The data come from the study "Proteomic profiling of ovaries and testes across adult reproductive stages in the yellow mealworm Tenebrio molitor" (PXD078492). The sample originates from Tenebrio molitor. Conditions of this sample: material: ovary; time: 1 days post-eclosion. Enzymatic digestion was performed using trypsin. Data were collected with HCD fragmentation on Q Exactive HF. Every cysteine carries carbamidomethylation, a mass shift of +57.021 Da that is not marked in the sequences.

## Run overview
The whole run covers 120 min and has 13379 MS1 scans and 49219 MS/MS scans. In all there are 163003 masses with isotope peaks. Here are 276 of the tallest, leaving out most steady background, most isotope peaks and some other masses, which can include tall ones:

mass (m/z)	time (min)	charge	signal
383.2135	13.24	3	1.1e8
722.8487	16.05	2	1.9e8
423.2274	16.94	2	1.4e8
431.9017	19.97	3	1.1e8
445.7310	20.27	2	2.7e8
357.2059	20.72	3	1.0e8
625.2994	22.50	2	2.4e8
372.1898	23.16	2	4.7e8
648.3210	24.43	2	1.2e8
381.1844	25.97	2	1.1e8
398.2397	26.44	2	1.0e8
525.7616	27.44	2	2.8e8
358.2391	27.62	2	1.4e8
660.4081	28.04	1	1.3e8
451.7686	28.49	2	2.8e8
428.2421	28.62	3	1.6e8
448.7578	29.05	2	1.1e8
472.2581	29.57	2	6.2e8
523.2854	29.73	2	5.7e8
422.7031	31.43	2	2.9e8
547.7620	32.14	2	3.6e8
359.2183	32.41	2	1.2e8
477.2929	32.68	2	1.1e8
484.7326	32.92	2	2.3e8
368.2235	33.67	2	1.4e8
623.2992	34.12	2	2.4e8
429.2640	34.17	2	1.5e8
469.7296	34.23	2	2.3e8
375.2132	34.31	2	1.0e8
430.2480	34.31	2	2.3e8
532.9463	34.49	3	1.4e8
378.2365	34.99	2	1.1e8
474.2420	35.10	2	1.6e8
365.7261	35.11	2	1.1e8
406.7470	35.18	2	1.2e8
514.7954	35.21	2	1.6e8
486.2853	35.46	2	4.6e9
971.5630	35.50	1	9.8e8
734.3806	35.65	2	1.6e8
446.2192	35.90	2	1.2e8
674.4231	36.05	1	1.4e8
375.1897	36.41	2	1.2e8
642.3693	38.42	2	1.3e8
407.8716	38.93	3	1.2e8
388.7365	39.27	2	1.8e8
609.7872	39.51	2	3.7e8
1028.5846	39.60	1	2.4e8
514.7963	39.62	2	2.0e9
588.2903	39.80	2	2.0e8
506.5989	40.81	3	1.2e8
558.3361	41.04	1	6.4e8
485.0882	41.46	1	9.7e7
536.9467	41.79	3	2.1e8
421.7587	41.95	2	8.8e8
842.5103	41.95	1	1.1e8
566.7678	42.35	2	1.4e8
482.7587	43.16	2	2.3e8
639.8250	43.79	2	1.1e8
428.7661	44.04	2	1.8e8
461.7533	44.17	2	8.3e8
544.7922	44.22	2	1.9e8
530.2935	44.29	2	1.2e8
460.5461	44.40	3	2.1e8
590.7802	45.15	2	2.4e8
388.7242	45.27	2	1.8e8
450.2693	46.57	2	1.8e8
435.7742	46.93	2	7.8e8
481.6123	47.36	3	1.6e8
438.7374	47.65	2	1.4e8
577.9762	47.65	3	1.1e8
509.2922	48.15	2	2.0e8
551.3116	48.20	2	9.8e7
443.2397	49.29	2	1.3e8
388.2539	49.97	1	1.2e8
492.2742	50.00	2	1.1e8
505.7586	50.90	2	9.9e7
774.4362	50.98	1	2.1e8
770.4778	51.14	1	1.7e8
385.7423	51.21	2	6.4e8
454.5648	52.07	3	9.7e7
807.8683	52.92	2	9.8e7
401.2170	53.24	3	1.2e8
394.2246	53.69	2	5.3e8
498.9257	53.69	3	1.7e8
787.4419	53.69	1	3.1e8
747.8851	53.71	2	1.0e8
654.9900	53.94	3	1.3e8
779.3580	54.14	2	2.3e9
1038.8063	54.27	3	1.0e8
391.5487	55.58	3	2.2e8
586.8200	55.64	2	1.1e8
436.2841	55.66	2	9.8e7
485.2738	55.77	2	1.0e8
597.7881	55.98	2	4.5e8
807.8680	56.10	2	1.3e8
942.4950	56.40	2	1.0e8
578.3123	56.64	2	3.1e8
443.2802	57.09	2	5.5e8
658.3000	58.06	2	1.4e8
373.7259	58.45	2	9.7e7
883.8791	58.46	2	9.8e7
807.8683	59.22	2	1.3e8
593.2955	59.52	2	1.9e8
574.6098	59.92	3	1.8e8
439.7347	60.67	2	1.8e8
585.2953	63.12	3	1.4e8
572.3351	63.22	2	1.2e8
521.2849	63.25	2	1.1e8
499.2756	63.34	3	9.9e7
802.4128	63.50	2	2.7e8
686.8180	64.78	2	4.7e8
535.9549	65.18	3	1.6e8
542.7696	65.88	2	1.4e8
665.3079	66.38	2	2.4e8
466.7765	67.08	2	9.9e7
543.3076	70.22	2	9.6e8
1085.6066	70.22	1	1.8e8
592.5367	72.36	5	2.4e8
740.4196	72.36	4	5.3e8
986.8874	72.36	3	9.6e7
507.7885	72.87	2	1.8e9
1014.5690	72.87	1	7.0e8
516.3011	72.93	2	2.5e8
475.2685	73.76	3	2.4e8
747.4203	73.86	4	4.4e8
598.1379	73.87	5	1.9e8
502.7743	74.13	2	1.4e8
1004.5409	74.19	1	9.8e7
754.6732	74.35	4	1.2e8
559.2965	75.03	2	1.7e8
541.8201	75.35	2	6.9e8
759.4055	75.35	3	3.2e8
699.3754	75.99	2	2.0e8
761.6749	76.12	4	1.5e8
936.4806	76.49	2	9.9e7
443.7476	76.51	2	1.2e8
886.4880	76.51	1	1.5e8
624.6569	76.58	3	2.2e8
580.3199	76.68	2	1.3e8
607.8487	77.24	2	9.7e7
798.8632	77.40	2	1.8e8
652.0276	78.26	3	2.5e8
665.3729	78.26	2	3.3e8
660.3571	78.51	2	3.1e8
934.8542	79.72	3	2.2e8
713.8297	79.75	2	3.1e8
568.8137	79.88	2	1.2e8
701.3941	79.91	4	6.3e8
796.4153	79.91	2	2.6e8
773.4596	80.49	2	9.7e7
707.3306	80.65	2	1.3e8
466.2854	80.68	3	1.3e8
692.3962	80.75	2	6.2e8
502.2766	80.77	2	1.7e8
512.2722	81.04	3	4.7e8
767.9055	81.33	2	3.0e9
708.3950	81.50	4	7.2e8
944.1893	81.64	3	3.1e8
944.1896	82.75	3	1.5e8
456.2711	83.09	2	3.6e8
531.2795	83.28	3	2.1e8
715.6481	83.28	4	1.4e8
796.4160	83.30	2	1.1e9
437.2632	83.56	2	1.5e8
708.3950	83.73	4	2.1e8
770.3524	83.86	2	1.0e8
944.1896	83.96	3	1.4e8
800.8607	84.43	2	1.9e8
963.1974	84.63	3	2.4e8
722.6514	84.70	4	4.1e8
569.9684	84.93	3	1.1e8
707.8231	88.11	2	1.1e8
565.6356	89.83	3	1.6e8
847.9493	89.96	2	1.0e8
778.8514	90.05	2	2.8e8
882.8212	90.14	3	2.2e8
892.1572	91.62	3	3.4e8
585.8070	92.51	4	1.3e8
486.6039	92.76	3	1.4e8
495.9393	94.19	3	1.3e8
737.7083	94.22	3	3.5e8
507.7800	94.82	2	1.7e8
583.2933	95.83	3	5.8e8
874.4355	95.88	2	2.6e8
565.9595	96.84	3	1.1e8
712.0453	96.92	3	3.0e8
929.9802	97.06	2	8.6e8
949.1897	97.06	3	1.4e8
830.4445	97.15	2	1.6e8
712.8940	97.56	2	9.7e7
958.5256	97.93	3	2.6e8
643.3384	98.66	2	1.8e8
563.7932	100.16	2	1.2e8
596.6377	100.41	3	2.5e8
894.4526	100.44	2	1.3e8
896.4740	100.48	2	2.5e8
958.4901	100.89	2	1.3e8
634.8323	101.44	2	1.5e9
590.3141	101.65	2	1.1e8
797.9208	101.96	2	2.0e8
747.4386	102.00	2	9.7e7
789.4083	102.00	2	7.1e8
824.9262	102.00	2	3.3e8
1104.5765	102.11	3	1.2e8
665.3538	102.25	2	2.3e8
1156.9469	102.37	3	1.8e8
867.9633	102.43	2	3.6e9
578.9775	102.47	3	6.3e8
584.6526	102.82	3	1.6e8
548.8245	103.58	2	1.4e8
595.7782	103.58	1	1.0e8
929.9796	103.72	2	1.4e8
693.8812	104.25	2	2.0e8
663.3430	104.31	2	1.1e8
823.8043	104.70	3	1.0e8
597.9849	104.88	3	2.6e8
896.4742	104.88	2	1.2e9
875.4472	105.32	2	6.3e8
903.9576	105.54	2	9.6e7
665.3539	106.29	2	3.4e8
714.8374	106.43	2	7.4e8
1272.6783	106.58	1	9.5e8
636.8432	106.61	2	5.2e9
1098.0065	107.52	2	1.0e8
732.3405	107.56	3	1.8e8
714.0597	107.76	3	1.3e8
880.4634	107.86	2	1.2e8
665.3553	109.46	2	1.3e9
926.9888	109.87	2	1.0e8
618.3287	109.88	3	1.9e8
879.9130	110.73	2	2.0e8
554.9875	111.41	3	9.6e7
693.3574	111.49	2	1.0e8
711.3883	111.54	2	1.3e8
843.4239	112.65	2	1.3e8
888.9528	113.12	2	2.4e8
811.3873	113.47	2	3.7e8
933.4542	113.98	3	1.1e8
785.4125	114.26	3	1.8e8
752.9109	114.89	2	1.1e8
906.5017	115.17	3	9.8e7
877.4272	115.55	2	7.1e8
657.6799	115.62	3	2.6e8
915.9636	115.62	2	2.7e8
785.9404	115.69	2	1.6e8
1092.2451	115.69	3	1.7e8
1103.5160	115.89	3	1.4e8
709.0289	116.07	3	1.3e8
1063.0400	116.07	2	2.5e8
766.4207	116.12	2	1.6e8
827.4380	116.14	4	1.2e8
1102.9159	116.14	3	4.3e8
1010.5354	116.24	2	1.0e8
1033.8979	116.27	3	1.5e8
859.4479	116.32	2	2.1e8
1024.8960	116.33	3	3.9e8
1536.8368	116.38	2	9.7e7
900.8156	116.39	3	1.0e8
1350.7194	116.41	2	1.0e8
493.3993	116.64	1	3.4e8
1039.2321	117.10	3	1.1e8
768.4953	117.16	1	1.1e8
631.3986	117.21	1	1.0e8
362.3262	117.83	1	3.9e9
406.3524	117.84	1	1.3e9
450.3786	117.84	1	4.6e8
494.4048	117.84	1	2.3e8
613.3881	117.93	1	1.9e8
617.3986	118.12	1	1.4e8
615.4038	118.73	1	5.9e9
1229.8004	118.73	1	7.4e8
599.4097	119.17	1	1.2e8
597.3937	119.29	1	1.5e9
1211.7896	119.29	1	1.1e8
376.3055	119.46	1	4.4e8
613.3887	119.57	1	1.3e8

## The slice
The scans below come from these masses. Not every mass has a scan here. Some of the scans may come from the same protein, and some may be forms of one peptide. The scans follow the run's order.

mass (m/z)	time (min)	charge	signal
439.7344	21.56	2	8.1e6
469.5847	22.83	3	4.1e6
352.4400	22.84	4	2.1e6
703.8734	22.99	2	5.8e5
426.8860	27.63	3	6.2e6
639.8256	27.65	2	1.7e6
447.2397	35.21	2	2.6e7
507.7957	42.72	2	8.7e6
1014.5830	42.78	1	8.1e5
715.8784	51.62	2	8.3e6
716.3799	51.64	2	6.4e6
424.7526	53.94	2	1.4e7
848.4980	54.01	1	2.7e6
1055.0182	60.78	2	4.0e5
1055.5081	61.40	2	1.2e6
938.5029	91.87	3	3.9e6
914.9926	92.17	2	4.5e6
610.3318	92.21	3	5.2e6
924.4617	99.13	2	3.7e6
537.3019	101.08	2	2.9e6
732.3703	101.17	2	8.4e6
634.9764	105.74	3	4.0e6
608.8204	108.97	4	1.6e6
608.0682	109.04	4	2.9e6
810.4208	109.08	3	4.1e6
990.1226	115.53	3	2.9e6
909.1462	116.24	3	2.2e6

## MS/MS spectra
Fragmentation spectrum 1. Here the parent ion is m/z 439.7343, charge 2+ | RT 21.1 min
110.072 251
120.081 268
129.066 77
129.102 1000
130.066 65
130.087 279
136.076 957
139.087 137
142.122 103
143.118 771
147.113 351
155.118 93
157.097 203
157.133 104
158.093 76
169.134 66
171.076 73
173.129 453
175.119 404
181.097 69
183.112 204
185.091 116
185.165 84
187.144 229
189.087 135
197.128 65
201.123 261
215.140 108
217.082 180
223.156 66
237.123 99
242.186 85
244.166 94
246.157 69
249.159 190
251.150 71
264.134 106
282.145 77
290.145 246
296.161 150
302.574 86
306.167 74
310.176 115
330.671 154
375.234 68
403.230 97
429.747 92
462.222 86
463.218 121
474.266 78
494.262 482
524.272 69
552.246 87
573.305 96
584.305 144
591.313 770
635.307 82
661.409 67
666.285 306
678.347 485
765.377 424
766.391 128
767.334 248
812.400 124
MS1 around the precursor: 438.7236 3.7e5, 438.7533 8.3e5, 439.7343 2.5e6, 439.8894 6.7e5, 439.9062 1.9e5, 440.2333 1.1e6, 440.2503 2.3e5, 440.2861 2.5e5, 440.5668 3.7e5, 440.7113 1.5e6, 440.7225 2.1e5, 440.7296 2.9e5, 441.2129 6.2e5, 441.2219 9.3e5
Assigned peaks: y1 147.113 | y2 310.176 | y4 494.262 | y5 591.313 | y5^2 296.161 | y6 678.347 | y7 765.377 | b2 201.123 | y1-18 129.102 | y1-17 130.087 | y5-18 573.305 | y6-18^2 330.671 | b2-18 183.112 | a2 173.129 | internal SP-28 157.097 | internal SP 185.091 | internal SPP-18 264.134 | internal SPP 282.145 | Imm-Y 136.076
Candidates, best first: {"LSSPPSYK": "very strong, 99%"}
Source protein: Trehalase (GEV33_004509, A0A8J6HRE5)

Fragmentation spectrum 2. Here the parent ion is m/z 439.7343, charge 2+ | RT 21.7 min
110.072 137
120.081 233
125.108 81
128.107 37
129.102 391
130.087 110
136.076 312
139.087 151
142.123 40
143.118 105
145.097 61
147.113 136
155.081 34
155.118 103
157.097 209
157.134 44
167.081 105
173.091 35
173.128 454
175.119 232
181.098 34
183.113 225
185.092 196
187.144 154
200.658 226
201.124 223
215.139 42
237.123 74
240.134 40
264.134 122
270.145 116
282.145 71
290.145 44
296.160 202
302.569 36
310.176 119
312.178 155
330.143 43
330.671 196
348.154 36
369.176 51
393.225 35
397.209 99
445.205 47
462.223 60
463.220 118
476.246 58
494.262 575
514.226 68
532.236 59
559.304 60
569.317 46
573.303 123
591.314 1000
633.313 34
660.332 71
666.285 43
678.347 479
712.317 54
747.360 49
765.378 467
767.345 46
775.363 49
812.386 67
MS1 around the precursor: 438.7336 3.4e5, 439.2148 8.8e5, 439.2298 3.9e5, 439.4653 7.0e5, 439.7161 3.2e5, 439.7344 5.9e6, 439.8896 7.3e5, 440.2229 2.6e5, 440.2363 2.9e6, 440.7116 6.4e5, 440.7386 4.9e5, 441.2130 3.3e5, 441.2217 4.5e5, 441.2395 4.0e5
Same precursor as scan 1. Shared peaks include that scan's b2, y1, y2, y4, y5, y5^2, y6 and y7.
Assigned peaks: y1 147.113 | y2 310.176 | y3 397.209 | y4 494.262 | y5 591.314 | y5^2 296.160 | y6 678.347 | y7 765.378 | b2 201.124 | y1-18 129.102 | y1-17 130.087 | y4-18 476.246 | y5-18 573.303 | y6-18 660.332 | y6-18^2 330.671 | y7-18 747.360 | b2-18 183.113 | b3-18 270.145 | a2 173.128 | internal SP-28 157.097 | internal SP-18 167.081 | internal SP 185.092 | internal SPP-18 264.134 | internal SPP 282.145 | internal PSY-18 330.143 | internal PSY 348.154 | internal SSPP 369.176 | internal PPSY 445.205 | Imm-Y 136.076
Candidates, best first: {"LSSPPSYK": "very strong, 99%"}
Source protein: Trehalase (GEV33_004509, A0A8J6HRE5)

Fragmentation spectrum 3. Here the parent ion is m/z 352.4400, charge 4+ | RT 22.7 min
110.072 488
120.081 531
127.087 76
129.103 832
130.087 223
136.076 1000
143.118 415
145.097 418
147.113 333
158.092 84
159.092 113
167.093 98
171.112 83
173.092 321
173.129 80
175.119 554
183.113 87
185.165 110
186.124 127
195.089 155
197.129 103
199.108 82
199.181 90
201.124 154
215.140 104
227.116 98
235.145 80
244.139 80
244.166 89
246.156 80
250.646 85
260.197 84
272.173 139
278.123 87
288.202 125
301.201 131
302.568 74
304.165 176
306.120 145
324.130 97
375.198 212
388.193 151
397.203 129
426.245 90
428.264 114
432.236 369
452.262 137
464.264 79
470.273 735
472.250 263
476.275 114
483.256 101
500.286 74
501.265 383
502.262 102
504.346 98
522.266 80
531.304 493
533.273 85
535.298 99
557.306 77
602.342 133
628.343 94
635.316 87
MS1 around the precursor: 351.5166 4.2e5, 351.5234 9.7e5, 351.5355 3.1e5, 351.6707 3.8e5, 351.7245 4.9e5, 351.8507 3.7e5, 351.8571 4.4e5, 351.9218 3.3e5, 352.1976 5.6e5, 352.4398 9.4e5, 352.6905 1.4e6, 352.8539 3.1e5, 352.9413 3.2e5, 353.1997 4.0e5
Assigned peaks: y1 175.119 | y2 272.173 | y4 470.273 | y5^2 304.165 | y7^2 397.203 | b5 501.265 | y1-17 158.092 | y4-18 452.262 | y7-18^2 388.193 | b5-18 483.256 | internal EGH-18 306.120 | internal EGH 324.130 | Imm-H 110.072
Candidates, best first: {"KLGSDLEGHPTPR": "very strong, 99%"}
Source protein: Trehalase (GEV33_004509, A0A8J6HRE5)

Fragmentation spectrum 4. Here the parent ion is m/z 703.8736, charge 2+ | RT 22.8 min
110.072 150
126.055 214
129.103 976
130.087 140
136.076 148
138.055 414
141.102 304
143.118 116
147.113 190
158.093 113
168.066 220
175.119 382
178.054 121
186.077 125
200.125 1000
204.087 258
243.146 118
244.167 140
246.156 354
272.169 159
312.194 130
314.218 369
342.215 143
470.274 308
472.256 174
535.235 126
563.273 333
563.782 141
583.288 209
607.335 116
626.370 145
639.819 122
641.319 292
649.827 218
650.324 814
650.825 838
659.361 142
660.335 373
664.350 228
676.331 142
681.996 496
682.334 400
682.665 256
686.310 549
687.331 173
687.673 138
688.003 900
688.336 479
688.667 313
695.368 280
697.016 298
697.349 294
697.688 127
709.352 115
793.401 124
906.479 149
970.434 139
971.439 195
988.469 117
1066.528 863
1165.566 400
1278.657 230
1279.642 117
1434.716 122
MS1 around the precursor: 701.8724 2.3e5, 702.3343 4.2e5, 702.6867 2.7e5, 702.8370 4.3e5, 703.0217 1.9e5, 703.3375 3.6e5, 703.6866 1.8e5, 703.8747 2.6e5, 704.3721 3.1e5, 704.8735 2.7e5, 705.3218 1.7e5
Same neutral mass as scan 3, at another charge and at about the same time. Shared peaks include that scan's y1, y2 and y4.
Assigned peaks: y1 175.119 | y2 272.169 | y4 470.274 | y5 607.335 | y6 664.350 | y7 793.401 | y8 906.479 | y11 1165.566 | y11^2 583.288 | y12 1278.657 | y12^2 639.819 | y1-17 158.093 | precursor-17^2 695.368 | Imm-H 110.072
Candidates, best first: {"KLGSDLEGHPTPR": "very strong, 99%"}
Source protein: Trehalase (GEV33_004509, A0A8J6HRE5)

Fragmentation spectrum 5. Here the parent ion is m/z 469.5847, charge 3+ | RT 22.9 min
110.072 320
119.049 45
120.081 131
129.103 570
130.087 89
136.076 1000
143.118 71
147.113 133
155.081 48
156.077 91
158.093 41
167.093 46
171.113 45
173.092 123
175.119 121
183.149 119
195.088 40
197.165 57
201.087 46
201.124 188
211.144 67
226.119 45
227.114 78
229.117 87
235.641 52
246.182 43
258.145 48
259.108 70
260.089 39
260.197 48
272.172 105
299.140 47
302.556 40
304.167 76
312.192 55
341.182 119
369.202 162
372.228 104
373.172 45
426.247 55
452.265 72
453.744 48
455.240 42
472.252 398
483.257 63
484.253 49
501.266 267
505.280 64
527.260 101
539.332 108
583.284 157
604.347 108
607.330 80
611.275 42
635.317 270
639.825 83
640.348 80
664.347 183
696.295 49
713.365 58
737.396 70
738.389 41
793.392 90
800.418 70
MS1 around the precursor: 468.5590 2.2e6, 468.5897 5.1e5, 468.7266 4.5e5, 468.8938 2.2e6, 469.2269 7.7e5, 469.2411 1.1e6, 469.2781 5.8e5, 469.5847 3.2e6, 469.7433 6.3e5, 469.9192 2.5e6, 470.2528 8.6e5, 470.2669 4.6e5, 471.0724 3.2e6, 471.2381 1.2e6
The same neutral mass as scan 4, at another charge and at about the same time. Recurring here: that scan's y1, y2, y5, y6, y7, y11^2 and y12^2.
Assigned peaks: y1 175.119 | y2 272.172 | y4^2 235.641 | y5 607.330 | y5^2 304.167 | y6 664.347 | y7 793.392 | y8^2 453.744 | y11^2 583.284 | y12^2 639.825 | b5 501.266 | b8 800.418 | y1-17 158.093 | y4-18 452.265 | b5-18 483.257 | internal LGS 258.145 | internal GSD 260.089 | internal LGSD 373.172 | Imm-H 110.072
Candidates, best first: {"KLGSDLEGHPTPR": "very strong, 99%"}
Source protein: Trehalase (GEV33_004509, A0A8J6HRE5)

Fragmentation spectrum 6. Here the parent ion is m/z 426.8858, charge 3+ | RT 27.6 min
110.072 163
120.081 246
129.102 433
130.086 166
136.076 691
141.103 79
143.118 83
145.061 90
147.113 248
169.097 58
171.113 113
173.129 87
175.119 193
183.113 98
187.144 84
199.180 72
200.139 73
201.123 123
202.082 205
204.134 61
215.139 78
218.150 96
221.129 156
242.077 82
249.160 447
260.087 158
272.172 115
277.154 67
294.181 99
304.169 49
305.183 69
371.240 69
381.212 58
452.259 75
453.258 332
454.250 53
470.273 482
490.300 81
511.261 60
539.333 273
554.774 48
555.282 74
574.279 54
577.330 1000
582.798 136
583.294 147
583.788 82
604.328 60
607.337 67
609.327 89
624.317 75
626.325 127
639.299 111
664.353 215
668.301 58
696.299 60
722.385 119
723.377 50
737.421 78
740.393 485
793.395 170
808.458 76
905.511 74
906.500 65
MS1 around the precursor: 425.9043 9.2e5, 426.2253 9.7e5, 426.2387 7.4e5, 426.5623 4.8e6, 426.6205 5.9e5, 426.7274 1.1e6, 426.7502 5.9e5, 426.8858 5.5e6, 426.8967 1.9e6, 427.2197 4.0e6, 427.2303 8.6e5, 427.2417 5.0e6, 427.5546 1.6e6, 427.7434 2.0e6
Relative to scan 3, the neutral mass is about 128.10 Da lighter. Recurring here: that scan's y1, y2, y4 and y5^2.
Assigned peaks: y1 175.119 | y2 272.172 | y4 470.273 | y5 607.337 | y5^2 304.169 | y6 664.353 | y7 793.395 | y9^2 511.261 | y10^2 554.774 | b2 171.113 | y4-18 452.259 | y11-18^2 574.279 | a2 143.118 | internal GSD-18 242.077 | internal GSD 260.087 | Imm-H 110.072
Candidates, best first: {"LGSDLEGHPTPR": "very strong, 99%"}
Source protein: Trehalase (GEV33_004509, A0A8J6HRE5)

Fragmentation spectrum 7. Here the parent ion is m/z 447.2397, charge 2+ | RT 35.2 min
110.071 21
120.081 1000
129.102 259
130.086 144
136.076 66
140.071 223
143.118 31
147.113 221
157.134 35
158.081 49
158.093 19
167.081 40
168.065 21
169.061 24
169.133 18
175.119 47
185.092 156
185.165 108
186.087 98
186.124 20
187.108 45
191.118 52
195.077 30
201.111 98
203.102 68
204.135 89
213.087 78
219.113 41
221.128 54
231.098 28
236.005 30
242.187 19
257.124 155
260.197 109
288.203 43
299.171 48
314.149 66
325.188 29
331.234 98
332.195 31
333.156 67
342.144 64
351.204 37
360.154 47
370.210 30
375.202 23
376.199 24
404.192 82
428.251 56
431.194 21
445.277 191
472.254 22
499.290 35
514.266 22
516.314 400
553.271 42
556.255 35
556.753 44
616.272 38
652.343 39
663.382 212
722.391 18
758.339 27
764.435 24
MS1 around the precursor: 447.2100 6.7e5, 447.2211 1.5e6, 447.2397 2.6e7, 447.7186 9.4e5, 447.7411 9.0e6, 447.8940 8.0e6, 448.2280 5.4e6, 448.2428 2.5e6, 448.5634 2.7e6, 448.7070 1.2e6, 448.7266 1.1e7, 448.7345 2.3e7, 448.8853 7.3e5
Assigned peaks: none made
Candidates, best first: unassigned

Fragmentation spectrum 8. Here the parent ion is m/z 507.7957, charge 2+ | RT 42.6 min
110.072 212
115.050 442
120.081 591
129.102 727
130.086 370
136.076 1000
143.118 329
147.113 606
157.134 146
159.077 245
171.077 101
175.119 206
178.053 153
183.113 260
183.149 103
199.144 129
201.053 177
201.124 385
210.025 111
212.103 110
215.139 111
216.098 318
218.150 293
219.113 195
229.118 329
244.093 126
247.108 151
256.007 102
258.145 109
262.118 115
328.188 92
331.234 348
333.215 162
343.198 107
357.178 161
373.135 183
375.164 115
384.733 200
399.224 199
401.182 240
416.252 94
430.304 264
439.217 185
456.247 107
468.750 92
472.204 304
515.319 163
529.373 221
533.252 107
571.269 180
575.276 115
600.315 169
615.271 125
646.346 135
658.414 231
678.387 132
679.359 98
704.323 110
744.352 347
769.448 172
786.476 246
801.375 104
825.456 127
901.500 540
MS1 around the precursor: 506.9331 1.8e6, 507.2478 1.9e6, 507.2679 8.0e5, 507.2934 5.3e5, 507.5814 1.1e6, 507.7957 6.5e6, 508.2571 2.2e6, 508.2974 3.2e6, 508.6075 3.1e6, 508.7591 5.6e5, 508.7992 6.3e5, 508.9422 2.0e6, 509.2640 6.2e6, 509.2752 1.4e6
Assigned peaks: y1 147.113 | y2 218.150 | y3 331.234 | y4 430.304 | y5 529.373 | y6 658.414 | y7 786.476 | y8 901.500 | b2 229.118 | b3 357.178 | y1-18 129.102 | y1-17 130.086 | y7-17 769.448 | y7-18^2 384.733 | a2 201.124 | internal EVV 328.188 | internal DQE 373.135 | internal QEVV 456.247 | internal DQEV 472.204
Candidates, best first: {"IDQEVVIAK": "very strong, 99%"}
Source protein: Bis(5'-nucleosyl)-tetraphosphatase [asymmetrical] (GEV33_009223, A0A8J6HF26)

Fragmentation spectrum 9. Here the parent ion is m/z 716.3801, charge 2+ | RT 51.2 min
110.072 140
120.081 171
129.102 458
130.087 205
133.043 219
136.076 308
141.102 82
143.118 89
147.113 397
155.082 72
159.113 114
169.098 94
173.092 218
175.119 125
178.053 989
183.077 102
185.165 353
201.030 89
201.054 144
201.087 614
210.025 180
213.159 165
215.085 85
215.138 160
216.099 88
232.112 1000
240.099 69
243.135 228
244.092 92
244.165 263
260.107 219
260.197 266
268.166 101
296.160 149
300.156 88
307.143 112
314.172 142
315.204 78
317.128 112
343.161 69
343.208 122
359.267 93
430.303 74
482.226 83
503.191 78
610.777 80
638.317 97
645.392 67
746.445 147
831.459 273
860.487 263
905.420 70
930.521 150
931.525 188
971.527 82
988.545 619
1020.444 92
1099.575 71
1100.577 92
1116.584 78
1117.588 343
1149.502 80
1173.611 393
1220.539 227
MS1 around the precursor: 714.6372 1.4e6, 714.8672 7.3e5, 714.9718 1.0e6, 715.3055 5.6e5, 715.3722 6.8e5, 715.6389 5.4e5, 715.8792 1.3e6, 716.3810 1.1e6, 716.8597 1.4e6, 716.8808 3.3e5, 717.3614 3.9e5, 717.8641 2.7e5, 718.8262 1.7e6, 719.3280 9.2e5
Assigned peaks: y1 147.113 | y2 260.197 | y3 359.267 | y4 430.303 | y6 645.392 | y7 746.445 | y8 860.487 | y9 931.525 | y10 988.545 | y11 1117.588 | b2 201.087 | b3 314.172 | y1-18 129.102 | y1-17 130.087 | y10-17 971.527 | y11-18 1099.575 | b2-18 183.077 | b3-18 296.160 | b5-18 482.226 | a2 173.092 | internal LEG 300.156 | y11-18+i 1100.577
Candidates, best first: {"EALEGANTNTAVLK isolated at M+1": "very strong, 99%"}
Source protein: Bis(5'-nucleosyl)-tetraphosphatase [asymmetrical] (GEV33_009223, A0A8J6HF26)

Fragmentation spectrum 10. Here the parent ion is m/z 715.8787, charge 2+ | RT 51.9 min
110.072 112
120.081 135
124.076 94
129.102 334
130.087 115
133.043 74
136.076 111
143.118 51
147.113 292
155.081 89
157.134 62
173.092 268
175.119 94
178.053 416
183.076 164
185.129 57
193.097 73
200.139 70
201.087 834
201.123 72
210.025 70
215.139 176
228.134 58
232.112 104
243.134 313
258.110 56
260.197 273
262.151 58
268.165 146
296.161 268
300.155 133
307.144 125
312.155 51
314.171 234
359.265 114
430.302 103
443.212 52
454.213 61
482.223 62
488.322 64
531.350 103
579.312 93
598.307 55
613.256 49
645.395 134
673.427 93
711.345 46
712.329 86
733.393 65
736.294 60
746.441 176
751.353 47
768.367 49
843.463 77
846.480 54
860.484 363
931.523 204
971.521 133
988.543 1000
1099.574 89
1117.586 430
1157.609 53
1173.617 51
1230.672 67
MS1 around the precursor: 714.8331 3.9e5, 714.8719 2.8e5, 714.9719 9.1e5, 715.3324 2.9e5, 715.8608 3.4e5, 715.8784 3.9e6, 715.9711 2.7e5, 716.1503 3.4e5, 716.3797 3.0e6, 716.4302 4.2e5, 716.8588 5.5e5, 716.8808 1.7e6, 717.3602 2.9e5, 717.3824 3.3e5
Assigned peaks: y1 147.113 | y2 260.197 | y3 359.265 | y4 430.302 | y5 531.350 | y6 645.395 | y7 746.441 | y8 860.484 | y9 931.523 | y10 988.543 | y11 1117.586 | y12 1230.672 | b2 201.087 | b3 314.171 | b4 443.212 | y1-18 129.102 | y1-17 130.087 | y8-17 843.463 | y10-17 971.521 | y11-18 1099.574 | b2-18 183.076 | b3-18 296.161 | b5-18 482.223 | a2 173.092 | internal AL-28 157.134 | internal AL 185.129 | internal LE-28 215.139 | internal LE 243.134 | internal EGA 258.110 | internal LEG 300.155
Candidates, best first: {"EALEGANTNTAVLK": "very strong, 99%"}
Source protein: Bis(5'-nucleosyl)-tetraphosphatase [asymmetrical] (GEV33_009223, A0A8J6HF26)

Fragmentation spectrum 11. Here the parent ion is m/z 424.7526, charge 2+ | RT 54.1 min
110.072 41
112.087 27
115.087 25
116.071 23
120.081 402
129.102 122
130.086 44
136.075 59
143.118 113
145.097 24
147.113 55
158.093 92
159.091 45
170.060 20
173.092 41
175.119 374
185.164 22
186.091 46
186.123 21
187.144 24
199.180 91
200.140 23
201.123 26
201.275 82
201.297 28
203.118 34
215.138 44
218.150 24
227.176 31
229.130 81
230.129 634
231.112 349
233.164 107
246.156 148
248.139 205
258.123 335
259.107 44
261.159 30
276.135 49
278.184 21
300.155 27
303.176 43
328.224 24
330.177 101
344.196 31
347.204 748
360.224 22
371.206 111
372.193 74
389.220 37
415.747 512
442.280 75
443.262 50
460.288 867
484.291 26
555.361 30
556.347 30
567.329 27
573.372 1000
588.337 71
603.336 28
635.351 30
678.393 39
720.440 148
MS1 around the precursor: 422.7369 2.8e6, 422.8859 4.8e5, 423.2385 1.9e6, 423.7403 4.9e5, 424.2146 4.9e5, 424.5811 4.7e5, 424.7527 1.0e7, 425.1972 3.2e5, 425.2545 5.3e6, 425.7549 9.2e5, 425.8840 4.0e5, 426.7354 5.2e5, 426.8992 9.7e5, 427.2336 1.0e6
Assigned peaks: y1 175.119 | y2 246.156 | y3 347.204 | y4 460.288 | y5 573.372 | y6 720.440 | b2 276.135 | b3 389.220 | y1-17 158.093 | y2-17 229.130 | y3-17 330.177 | y4-18 442.280 | y4-17 443.262 | y5-18 555.361 | y5-17 556.347 | y5-18^2 278.184 | b2-18 258.123 | b2-17 259.107 | b3-18 371.206 | b3-17 372.193 | b4-18 484.291 | a2 248.139 | precursor-18^2 415.747 | internal TA-28 145.097 | internal TA 173.092 | internal LT-28 187.144 | internal LL-28 199.180 | internal LT 215.138 | internal LL 227.176 | internal FL-28 233.164 | internal FL 261.159 | internal LLT 328.224 | Imm-R-17 112.087 | Imm-F 120.081
Candidates, best first: {"QFLLTAR": "very strong, 99%"}
Source protein: Large ribosomal subunit protein eL38 (GEV33_011213, A0A8J6LA04)

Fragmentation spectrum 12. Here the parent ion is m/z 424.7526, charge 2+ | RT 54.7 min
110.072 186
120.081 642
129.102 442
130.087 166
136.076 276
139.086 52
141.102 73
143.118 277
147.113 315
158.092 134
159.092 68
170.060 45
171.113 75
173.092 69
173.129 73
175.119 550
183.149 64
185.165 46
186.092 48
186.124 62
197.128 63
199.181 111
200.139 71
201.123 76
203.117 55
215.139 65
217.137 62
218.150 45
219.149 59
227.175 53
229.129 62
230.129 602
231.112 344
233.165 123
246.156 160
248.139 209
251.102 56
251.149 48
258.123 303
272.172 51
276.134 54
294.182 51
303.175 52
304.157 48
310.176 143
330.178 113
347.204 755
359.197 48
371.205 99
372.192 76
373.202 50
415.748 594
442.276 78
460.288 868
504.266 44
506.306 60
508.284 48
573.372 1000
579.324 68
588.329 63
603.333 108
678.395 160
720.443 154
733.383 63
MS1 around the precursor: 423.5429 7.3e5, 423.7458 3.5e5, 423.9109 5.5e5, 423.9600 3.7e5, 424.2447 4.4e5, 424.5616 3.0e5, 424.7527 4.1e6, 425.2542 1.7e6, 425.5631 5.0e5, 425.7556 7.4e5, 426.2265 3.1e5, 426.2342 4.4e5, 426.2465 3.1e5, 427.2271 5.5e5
Same precursor as scan 11. The peaks in common include scan 11's b2, y1, y2, y3, y4, y5 and y6.
Assigned peaks: y1 175.119 | y2 246.156 | y3 347.204 | y4 460.288 | y5 573.372 | y6 720.443 | b2 276.134 | y1-17 158.092 | y2-17 229.129 | y3-17 330.178 | y4-18 442.276 | b2-18 258.123 | b3-18 371.205 | b3-17 372.192 | a2 248.139 | precursor-18^2 415.748 | internal TA 173.092 | internal LT-18 197.128 | internal LL-28 199.181 | internal LT 215.139 | internal LL 227.175 | Imm-F 120.081
Candidates, best first: {"QFLLTAR": "very strong, 99%"}
Source protein: Large ribosomal subunit protein eL38 (GEV33_011213, A0A8J6LA04)

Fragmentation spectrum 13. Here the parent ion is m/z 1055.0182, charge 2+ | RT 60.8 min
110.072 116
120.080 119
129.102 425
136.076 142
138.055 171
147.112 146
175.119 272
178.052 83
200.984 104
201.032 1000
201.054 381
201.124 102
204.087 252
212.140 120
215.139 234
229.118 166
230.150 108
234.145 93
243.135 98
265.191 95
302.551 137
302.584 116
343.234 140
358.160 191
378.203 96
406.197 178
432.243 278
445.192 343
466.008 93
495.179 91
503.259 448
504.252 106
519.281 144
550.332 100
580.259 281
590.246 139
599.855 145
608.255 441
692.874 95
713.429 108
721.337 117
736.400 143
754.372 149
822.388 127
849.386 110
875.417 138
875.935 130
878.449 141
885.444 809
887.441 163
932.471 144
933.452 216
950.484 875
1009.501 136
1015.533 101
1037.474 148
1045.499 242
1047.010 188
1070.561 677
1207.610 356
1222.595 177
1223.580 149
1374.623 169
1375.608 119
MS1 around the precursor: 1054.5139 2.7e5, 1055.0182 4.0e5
Assigned peaks: y1 175.119 | y4 503.259 | y8 885.444 | y10 1070.561 | y11 1207.610 | y13^2 754.372 | b2 243.135 | b3 358.160 | b8 1037.474 | b10 1222.595 | a2 215.139 | precursor-17^2 1045.499 | Imm-H 110.072
Candidates, best first: {"IEDLENWHGKPLGDQAER isolated at M+2": "strong, 90%"}
Source protein: Trehalase (GEV33_004509, A0A8J6HRE5)

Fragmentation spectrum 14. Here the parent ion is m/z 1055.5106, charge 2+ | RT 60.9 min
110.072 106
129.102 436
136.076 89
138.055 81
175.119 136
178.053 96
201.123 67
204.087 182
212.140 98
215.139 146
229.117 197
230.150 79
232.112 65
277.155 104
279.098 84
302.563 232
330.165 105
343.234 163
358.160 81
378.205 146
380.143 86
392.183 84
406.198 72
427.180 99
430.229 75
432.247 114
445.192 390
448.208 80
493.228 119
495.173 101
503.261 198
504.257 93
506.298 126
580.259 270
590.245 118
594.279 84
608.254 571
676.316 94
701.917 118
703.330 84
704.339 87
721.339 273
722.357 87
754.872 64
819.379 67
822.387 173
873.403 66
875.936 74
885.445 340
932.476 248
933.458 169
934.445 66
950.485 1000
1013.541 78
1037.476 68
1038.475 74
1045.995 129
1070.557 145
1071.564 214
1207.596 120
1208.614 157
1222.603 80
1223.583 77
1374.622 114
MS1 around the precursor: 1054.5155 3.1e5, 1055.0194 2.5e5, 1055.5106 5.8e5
Assigned peaks: y1 175.119 | y4 503.261 | y8 885.445 | y9 1013.541 | y10 1070.557 | y11 1207.596 | y13^2 754.872 | y14^2 819.379 | y15^2 875.936 | y16^2 933.458 | b3 358.160 | b10 1223.583 | a2 215.139 | a3 330.165 | precursor-17^2 1045.995 | Imm-H 110.072 | y10+i 1071.564
Candidates, best first: {"IEDLEN(deam)WHGKPLGDQAER isolated at M+2": "moderate, 75%"}
Source protein: Trehalase (GEV33_004509, A0A8J6HRE5), if the peptide is right

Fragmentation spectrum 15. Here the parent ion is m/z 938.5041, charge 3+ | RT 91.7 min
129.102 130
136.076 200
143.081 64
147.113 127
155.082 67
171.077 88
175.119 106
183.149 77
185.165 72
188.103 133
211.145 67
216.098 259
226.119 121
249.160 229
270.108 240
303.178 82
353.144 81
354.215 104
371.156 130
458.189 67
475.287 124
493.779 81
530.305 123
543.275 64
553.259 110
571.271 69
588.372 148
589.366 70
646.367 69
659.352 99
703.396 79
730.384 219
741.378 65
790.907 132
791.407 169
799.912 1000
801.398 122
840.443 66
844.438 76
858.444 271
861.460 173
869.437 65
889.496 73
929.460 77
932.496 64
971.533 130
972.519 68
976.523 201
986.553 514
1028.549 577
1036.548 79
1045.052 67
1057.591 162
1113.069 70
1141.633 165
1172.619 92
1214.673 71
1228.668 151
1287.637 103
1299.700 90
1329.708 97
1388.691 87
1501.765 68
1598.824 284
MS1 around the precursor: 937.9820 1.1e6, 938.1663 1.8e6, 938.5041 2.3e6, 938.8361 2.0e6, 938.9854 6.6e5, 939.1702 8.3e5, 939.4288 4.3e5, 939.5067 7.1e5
Assigned peaks: y1 147.113 | y4 475.287 | y5 588.372 | y6 703.396 | y8 889.496 | y9 986.553 | y9^2 493.779 | y10 1057.591 | y11 1172.619 | y12 1287.637 | y13 1388.691 | y14 1501.765 | y15 1598.824 | y15^2 799.912 | y18^2 976.523 | y19^2 1045.052 | b2 216.098 | b8 861.460 | b11 1214.673 | b21^2 1113.069 | y1-18 129.102 | y15-18^2 790.907 | y15-17^2 791.407 | y19-17^2 1036.548 | b4-17 353.144 | b8-17 844.438 | a2 188.103 | precursor-17^3 932.496 | internal GP 155.082 | internal PL-28 183.149 | internal PL 211.145 | internal PQ 226.119 | internal PQK 354.215 | internal DAPS 371.156
Candidates, best first: {"NTGPLQIHPQKPLTDDAPSVDITNIK isolated at M+1": "very strong, 99%"}
Source protein: Trehalase (GEV33_004509, A0A8J6HRE5)

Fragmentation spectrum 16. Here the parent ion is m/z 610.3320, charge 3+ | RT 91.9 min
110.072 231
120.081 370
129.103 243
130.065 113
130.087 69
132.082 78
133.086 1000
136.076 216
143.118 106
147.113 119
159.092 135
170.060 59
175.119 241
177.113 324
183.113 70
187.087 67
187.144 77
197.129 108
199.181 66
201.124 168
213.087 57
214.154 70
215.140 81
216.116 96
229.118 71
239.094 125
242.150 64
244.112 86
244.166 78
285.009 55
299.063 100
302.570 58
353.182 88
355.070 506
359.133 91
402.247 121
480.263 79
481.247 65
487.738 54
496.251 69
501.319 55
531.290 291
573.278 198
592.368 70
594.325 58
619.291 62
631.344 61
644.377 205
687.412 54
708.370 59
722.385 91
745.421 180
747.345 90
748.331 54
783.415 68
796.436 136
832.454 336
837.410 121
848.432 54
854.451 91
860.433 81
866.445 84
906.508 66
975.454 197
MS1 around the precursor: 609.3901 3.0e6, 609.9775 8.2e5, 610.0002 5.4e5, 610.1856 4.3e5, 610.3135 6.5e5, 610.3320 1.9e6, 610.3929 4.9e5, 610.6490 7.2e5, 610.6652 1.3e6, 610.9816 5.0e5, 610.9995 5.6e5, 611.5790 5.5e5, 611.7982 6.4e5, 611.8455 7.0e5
Assigned peaks: y1 175.119 | y3 402.247 | y4 531.290 | y5 644.377 | y6 745.421 | y7 832.454 | b2 242.150 | b3-17 353.182 | b4-18 480.263 | b5-17 594.325 | b6-18 708.370 | b8-18 866.445 | a2 214.154
Candidates, best first: {"QLQQIDGTLSTIEVQR": "strong, 90%"}
Source protein: Bis(5'-nucleosyl)-tetraphosphatase [asymmetrical] (GEV33_009223, A0A8J6HF26)

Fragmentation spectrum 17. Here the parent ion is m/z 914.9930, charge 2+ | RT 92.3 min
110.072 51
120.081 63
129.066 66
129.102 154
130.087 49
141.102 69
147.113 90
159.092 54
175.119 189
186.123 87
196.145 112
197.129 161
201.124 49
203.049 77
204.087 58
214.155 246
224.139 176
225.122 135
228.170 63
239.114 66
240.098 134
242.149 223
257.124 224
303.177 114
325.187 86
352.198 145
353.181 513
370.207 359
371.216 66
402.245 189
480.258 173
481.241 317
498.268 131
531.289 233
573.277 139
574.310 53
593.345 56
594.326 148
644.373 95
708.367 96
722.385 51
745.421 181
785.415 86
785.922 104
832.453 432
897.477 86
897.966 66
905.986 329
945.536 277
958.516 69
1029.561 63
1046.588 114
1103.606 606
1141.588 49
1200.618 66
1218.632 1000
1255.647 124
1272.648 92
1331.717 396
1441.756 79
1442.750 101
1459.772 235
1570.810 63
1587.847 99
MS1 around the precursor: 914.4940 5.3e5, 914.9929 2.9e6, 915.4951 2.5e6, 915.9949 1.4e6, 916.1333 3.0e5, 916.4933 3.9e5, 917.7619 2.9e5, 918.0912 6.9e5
The same neutral mass as scan 16, in a different charge state and at about the same time. The peaks in common include that scan's b2, y1, y3, y4, y5, y6 and y7.
Assigned peaks: y1 175.119 | y2 303.177 | y3 402.245 | y4 531.289 | y5 644.373 | y6 745.421 | y7 832.453 | y8 945.536 | y9 1046.588 | y10 1103.606 | y11 1218.632 | y12 1331.717 | y13 1459.772 | y14 1587.847 | b2 242.149 | b3 370.207 | b4 498.268 | y9-17 1029.561 | y11-18 1200.618 | y13-18 1441.756 | y13-17 1442.750 | y14-17 1570.810 | y14-18^2 785.415 | b2-18 224.139 | b2-17 225.122 | b3-18 352.198 | b3-17 353.181 | b4-18 480.258 | b4-17 481.241 | b5-18 593.345 | b5-17 594.326 | b6-18 708.367 | a2 214.155 | precursor-18^2 905.986 | internal LS 201.124 | internal QQ 257.124 | y14-18^2+i 785.922
Candidates, best first: {"QLQQIDGTLSTIEVQR": "very strong, 99%"}
Source protein: Bis(5'-nucleosyl)-tetraphosphatase [asymmetrical] (GEV33_009223, A0A8J6HF26)

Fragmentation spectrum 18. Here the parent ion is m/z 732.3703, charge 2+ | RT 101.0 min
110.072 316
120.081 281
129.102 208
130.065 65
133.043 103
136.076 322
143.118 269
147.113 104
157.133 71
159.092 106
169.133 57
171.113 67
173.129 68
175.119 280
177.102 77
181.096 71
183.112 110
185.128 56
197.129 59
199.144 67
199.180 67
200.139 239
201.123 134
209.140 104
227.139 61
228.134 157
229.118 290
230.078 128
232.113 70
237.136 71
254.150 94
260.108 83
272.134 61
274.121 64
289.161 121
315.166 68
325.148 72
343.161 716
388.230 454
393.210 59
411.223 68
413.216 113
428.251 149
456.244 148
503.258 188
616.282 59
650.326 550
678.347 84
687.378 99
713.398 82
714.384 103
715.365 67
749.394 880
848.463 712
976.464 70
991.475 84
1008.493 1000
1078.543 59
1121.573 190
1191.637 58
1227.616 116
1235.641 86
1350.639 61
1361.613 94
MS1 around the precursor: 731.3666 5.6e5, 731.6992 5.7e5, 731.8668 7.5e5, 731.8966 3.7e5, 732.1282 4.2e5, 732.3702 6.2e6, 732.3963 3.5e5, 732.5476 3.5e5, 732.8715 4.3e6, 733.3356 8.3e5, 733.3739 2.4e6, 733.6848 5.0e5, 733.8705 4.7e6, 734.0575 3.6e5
Assigned peaks: y1 175.119 | y2 289.161 | y3 388.230 | y4 503.258 | y5 650.326 | y6 749.394 | y7 848.463 | y8 1008.493 | y9 1121.573 | y11 1350.639 | b2 229.118 | b3 343.161 | b4 456.244 | b5 616.282 | y2-17 272.134 | y8-17 991.475 | b3-18 325.148 | a2 201.123 | a3 315.166 | a4 428.251 | internal VV 199.144 | internal NL-28 200.139 | internal NL 228.134 | internal DN 230.078 | internal CV-28 232.113 | internal CV 260.108 | internal LC 274.121 | Imm-F 120.081 | Imm-C(cam) 133.043
Candidates, best first: {"LDNLCVVFDVNR": "very strong, 99%"}
Source protein: Trehalase (GEV33_004509, A0A8J6HRE5)

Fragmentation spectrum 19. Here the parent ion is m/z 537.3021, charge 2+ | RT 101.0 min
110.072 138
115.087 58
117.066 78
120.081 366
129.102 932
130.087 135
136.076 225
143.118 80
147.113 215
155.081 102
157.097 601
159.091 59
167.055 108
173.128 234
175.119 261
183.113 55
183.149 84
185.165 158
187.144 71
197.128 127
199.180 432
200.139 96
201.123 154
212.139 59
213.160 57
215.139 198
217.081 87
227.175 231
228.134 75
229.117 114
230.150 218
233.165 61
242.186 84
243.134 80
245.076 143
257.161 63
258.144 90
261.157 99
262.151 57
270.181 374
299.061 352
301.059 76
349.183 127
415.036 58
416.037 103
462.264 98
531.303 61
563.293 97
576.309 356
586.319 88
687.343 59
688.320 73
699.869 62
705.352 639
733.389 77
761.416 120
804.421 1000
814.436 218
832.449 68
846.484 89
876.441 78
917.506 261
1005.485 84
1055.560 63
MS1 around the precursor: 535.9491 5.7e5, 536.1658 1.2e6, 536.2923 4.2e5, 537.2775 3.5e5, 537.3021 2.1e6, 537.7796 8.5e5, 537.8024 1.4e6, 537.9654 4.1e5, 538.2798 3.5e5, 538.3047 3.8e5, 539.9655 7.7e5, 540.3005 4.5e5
Assigned peaks: none made
Candidates, best first: unassigned

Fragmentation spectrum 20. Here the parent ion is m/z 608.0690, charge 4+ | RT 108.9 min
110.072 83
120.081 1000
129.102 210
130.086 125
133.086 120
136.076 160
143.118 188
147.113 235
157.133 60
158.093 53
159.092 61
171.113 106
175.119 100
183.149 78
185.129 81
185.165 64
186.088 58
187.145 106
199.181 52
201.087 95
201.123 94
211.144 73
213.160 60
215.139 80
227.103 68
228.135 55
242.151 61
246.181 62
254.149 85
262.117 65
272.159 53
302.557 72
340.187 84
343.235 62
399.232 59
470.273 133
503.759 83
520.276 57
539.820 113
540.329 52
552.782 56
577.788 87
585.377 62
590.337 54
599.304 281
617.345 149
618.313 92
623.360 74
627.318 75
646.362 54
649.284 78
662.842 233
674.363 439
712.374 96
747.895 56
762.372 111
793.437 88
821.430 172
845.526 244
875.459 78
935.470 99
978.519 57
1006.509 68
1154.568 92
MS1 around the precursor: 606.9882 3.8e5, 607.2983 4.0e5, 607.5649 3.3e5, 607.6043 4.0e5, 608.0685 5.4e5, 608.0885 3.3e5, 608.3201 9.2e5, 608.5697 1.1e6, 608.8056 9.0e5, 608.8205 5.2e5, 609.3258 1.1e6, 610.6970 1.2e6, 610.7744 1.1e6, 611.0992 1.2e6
Assigned peaks: y1 147.113 | y2 246.181 | y9^2 520.276 | y10 1154.568 | y10^2 577.788 | y11^2 627.318 | y12^2 662.842 | y13^2 712.374 | y14^2 747.895 | b3 399.232 | b4 470.273 | b5 617.345 | b6 674.363 | b7 821.430 | b8 935.470 | b9 1006.509 | b9^2 503.759 | y1-18 129.102 | y1-17 130.086 | y11-18^2 618.313 | a7 793.437 | a9 978.519 | internal AV-28 143.118 | internal NA-28 158.093 | internal AV 171.113 | internal LV-28 185.165 | internal NA 186.088 | internal EA 201.087 | internal LV 213.160 | internal AVA 242.151 | internal FN 262.117 | Imm-H 110.072 | Imm-F 120.081
Candidates, best first: {"RLEAFGFNAVAVDGHDIEELVK": "very strong, 99%"}
Source protein: Trehalase (GEV33_004509, A0A8J6HRE5)

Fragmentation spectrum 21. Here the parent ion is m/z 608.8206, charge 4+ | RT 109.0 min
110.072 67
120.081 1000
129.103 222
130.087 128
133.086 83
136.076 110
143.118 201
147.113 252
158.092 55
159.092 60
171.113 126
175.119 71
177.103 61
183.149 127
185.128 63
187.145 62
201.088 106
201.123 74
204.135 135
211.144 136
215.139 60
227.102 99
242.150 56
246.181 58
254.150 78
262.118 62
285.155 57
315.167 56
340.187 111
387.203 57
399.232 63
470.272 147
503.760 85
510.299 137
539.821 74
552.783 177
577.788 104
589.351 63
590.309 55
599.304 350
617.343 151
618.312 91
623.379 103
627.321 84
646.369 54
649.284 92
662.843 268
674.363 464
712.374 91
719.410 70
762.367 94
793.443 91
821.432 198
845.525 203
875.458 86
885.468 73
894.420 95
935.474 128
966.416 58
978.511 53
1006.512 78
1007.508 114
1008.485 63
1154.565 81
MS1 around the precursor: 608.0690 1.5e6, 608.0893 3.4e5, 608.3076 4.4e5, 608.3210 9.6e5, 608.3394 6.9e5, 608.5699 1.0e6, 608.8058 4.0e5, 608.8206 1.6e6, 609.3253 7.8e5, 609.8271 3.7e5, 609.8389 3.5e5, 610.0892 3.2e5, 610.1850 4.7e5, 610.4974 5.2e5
Assigned peaks: y1 147.113 | y2 246.181 | y10 1154.565 | y10^2 577.788 | y11^2 627.321 | y12^2 662.843 | y13^2 712.374 | b3 399.232 | b4 470.272 | b5 617.343 | b6 674.363 | b7 821.432 | b8 935.474 | b9 1006.512 | b9^2 503.760 | y1-18 129.103 | y1-17 130.087 | y11-18^2 618.312 | y19-17^2 1007.508 | a6 646.369 | a9 978.511 | internal AV-28 143.118 | internal AV 171.113 | internal EA 201.088 | internal AVA 242.150 | internal FN 262.118 | internal NAV 285.155 | Imm-H 110.072 | Imm-F 120.081
Candidates, best first: {"RLEAFGFNAVAVDGHDIEELVK isolated at M+3": "very strong, 99%"}
Source protein: Trehalase (GEV33_004509, A0A8J6HRE5)

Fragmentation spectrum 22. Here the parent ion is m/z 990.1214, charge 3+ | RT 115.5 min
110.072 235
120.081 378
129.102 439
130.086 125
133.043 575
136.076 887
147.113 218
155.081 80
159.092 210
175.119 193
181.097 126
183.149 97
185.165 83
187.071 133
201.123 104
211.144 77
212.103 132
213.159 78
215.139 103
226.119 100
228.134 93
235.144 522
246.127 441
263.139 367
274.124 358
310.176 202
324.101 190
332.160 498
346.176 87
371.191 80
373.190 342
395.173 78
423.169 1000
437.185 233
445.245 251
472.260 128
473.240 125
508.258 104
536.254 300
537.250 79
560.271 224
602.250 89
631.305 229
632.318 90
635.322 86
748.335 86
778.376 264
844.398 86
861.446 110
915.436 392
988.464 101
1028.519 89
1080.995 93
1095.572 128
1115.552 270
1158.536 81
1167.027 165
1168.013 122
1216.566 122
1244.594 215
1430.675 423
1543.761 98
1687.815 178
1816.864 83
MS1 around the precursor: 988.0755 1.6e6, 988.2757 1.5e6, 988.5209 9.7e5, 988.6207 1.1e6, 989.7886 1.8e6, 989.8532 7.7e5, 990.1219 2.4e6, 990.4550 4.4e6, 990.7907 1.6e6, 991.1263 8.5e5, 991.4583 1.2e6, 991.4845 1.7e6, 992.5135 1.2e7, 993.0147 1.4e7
Assigned peaks: y1 147.113 | y2 310.176 | y3 473.240 | y4 560.271 | y5 631.305 | y6 778.376 | y7 915.436 | y8 1028.519 | y9 1115.552 | y10 1244.594 | y11 1430.675 | y12 1543.761 | y14 1687.815 | y15 1816.864 | y19^2 1080.995 | y21^2 1167.027 | y22^2 1216.566 | b2 263.139 | b3 423.169 | b4 536.254 | b5 635.322 | y1-18 129.102 | y1-17 130.086 | a2 235.144 | a3 395.173 | a4 508.258 | internal LV-28 185.165 | internal GE 187.071 | internal SI 201.123 | internal LV 213.159 | internal CL-28 246.127 | internal CL 274.124 | internal YC 324.101 | internal CLV 373.190 | internal YCL 437.185 | Imm-H 110.072 | Imm-F 120.081 | Imm-C(cam) 133.043 | Imm-Y 136.076 | Imm-W 159.092
Candidates, best first: {"VYCLVGDGESAEGSIWESIHFASYYK isolated at M+1": "very strong, 99%"}
Source protein: Trehalase (GEV33_004509, A0A8J6HRE5)

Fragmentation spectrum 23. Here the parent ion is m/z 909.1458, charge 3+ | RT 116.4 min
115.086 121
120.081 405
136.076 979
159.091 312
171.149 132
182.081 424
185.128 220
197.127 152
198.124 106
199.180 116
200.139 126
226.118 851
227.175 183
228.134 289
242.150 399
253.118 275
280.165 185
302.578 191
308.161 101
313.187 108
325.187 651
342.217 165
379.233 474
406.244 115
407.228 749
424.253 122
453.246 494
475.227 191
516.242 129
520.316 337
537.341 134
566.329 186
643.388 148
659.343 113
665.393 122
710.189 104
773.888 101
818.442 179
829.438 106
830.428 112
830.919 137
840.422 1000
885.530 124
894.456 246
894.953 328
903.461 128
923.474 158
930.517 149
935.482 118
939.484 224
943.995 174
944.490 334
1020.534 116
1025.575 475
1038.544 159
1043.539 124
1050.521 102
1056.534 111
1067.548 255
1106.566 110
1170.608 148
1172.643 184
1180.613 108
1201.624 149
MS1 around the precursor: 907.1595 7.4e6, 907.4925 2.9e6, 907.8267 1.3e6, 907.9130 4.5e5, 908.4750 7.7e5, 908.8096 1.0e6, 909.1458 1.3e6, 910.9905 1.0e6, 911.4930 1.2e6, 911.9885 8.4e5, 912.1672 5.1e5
Assigned peaks: y5 643.388 | y9 1025.575 | y10 1172.643 | b10 923.474 | b17-18^2 840.422 | internal AGL 242.150 | Imm-F 120.081 | Imm-Y 136.076 | Imm-W 159.091
Candidates, best first: {"GHAAPALYAAWAEAGLFPVADLQNLR isolated at M+3": "weak, 60%"}
Source protein: Trehalase (GEV33_004509, A0A8J6HRE5), if the peptide is right

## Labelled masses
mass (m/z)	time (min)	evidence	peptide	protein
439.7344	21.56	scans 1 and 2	LSSPPSYK	Trehalase (A0A8J6HRE5)
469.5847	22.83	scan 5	KLGSDLEGHPTPR	Trehalase (A0A8J6HRE5)
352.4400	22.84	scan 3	KLGSDLEGHPTPR	Trehalase (A0A8J6HRE5)
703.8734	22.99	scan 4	KLGSDLEGHPTPR	Trehalase (A0A8J6HRE5)
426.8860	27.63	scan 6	LGSDLEGHPTPR	Trehalase (A0A8J6HRE5)
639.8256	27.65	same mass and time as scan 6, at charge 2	LGSDLEGHPTPR	Trehalase (A0A8J6HRE5)
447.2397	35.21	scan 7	no label	-
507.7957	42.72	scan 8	IDQEVVIAK	Bis(5'-nucleosyl)-tetraphosphatase [asymmetrical] (A0A8J6HF26)
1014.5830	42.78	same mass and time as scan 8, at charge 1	IDQEVVIAK	Bis(5'-nucleosyl)-tetraphosphatase [asymmetrical] (A0A8J6HF26)
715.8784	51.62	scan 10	EALEGANTNTAVLK	Bis(5'-nucleosyl)-tetraphosphatase [asymmetrical] (A0A8J6HF26)
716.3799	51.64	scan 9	EALEGANTNTAVLK isolated at M+1	Bis(5'-nucleosyl)-tetraphosphatase [asymmetrical] (A0A8J6HF26)
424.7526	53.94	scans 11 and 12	QFLLTAR	Large ribosomal subunit protein eL38 (A0A8J6LA04)
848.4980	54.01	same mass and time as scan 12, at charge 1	QFLLTAR	Large ribosomal subunit protein eL38 (A0A8J6LA04)
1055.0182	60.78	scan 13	IEDLENWHGKPLGDQAER isolated at M+2	Trehalase (A0A8J6HRE5)
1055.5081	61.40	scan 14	IEDLEN(deam)WHGKPLGDQAER isolated at M+2 (uncertain)	Trehalase (A0A8J6HRE5), if the peptide is right
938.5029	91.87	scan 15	NTGPLQIHPQKPLTDDAPSVDITNIK isolated at M+1	Trehalase (A0A8J6HRE5)
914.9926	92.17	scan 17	QLQQIDGTLSTIEVQR	Bis(5'-nucleosyl)-tetraphosphatase [asymmetrical] (A0A8J6HF26)
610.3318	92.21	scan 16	QLQQIDGTLSTIEVQR	Bis(5'-nucleosyl)-tetraphosphatase [asymmetrical] (A0A8J6HF26)
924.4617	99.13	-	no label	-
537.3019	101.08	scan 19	no label	-
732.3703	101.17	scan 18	LDNLCVVFDVNR	Trehalase (A0A8J6HRE5)
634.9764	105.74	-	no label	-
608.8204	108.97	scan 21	RLEAFGFNAVAVDGHDIEELVK isolated at M+3	Trehalase (A0A8J6HRE5)
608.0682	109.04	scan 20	RLEAFGFNAVAVDGHDIEELVK	Trehalase (A0A8J6HRE5)
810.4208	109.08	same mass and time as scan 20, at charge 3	RLEAFGFNAVAVDGHDIEELVK	Trehalase (A0A8J6HRE5)
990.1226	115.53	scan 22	VYCLVGDGESAEGSIWESIHFASYYK isolated at M+1	Trehalase (A0A8J6HRE5)
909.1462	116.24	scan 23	GHAAPALYAAWAEAGLFPVADLQNLR isolated at M+3 (uncertain)	Trehalase (A0A8J6HRE5), if the peptide is right

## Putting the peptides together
- Scans 1, 2, 3, 4, 5, 6, 13, 15, 18, 20, 21 and 22: 8 peptides of Trehalase (GEV33_004509, A0A8J6HRE5). These scans cover residues 103-115, 150-187, 206-227, 255-272 and 283-316 of its 3579 residues. Scans 14 and 23 may belong here too.
- Scans 8, 9, 10, 16 and 17: 3 peptides of Bis(5'-nucleosyl)-tetraphosphatase [asymmetrical] (GEV33_009223, A0A8J6HF26). These scans cover residues 240-248 and 271-300 of its 1303 residues.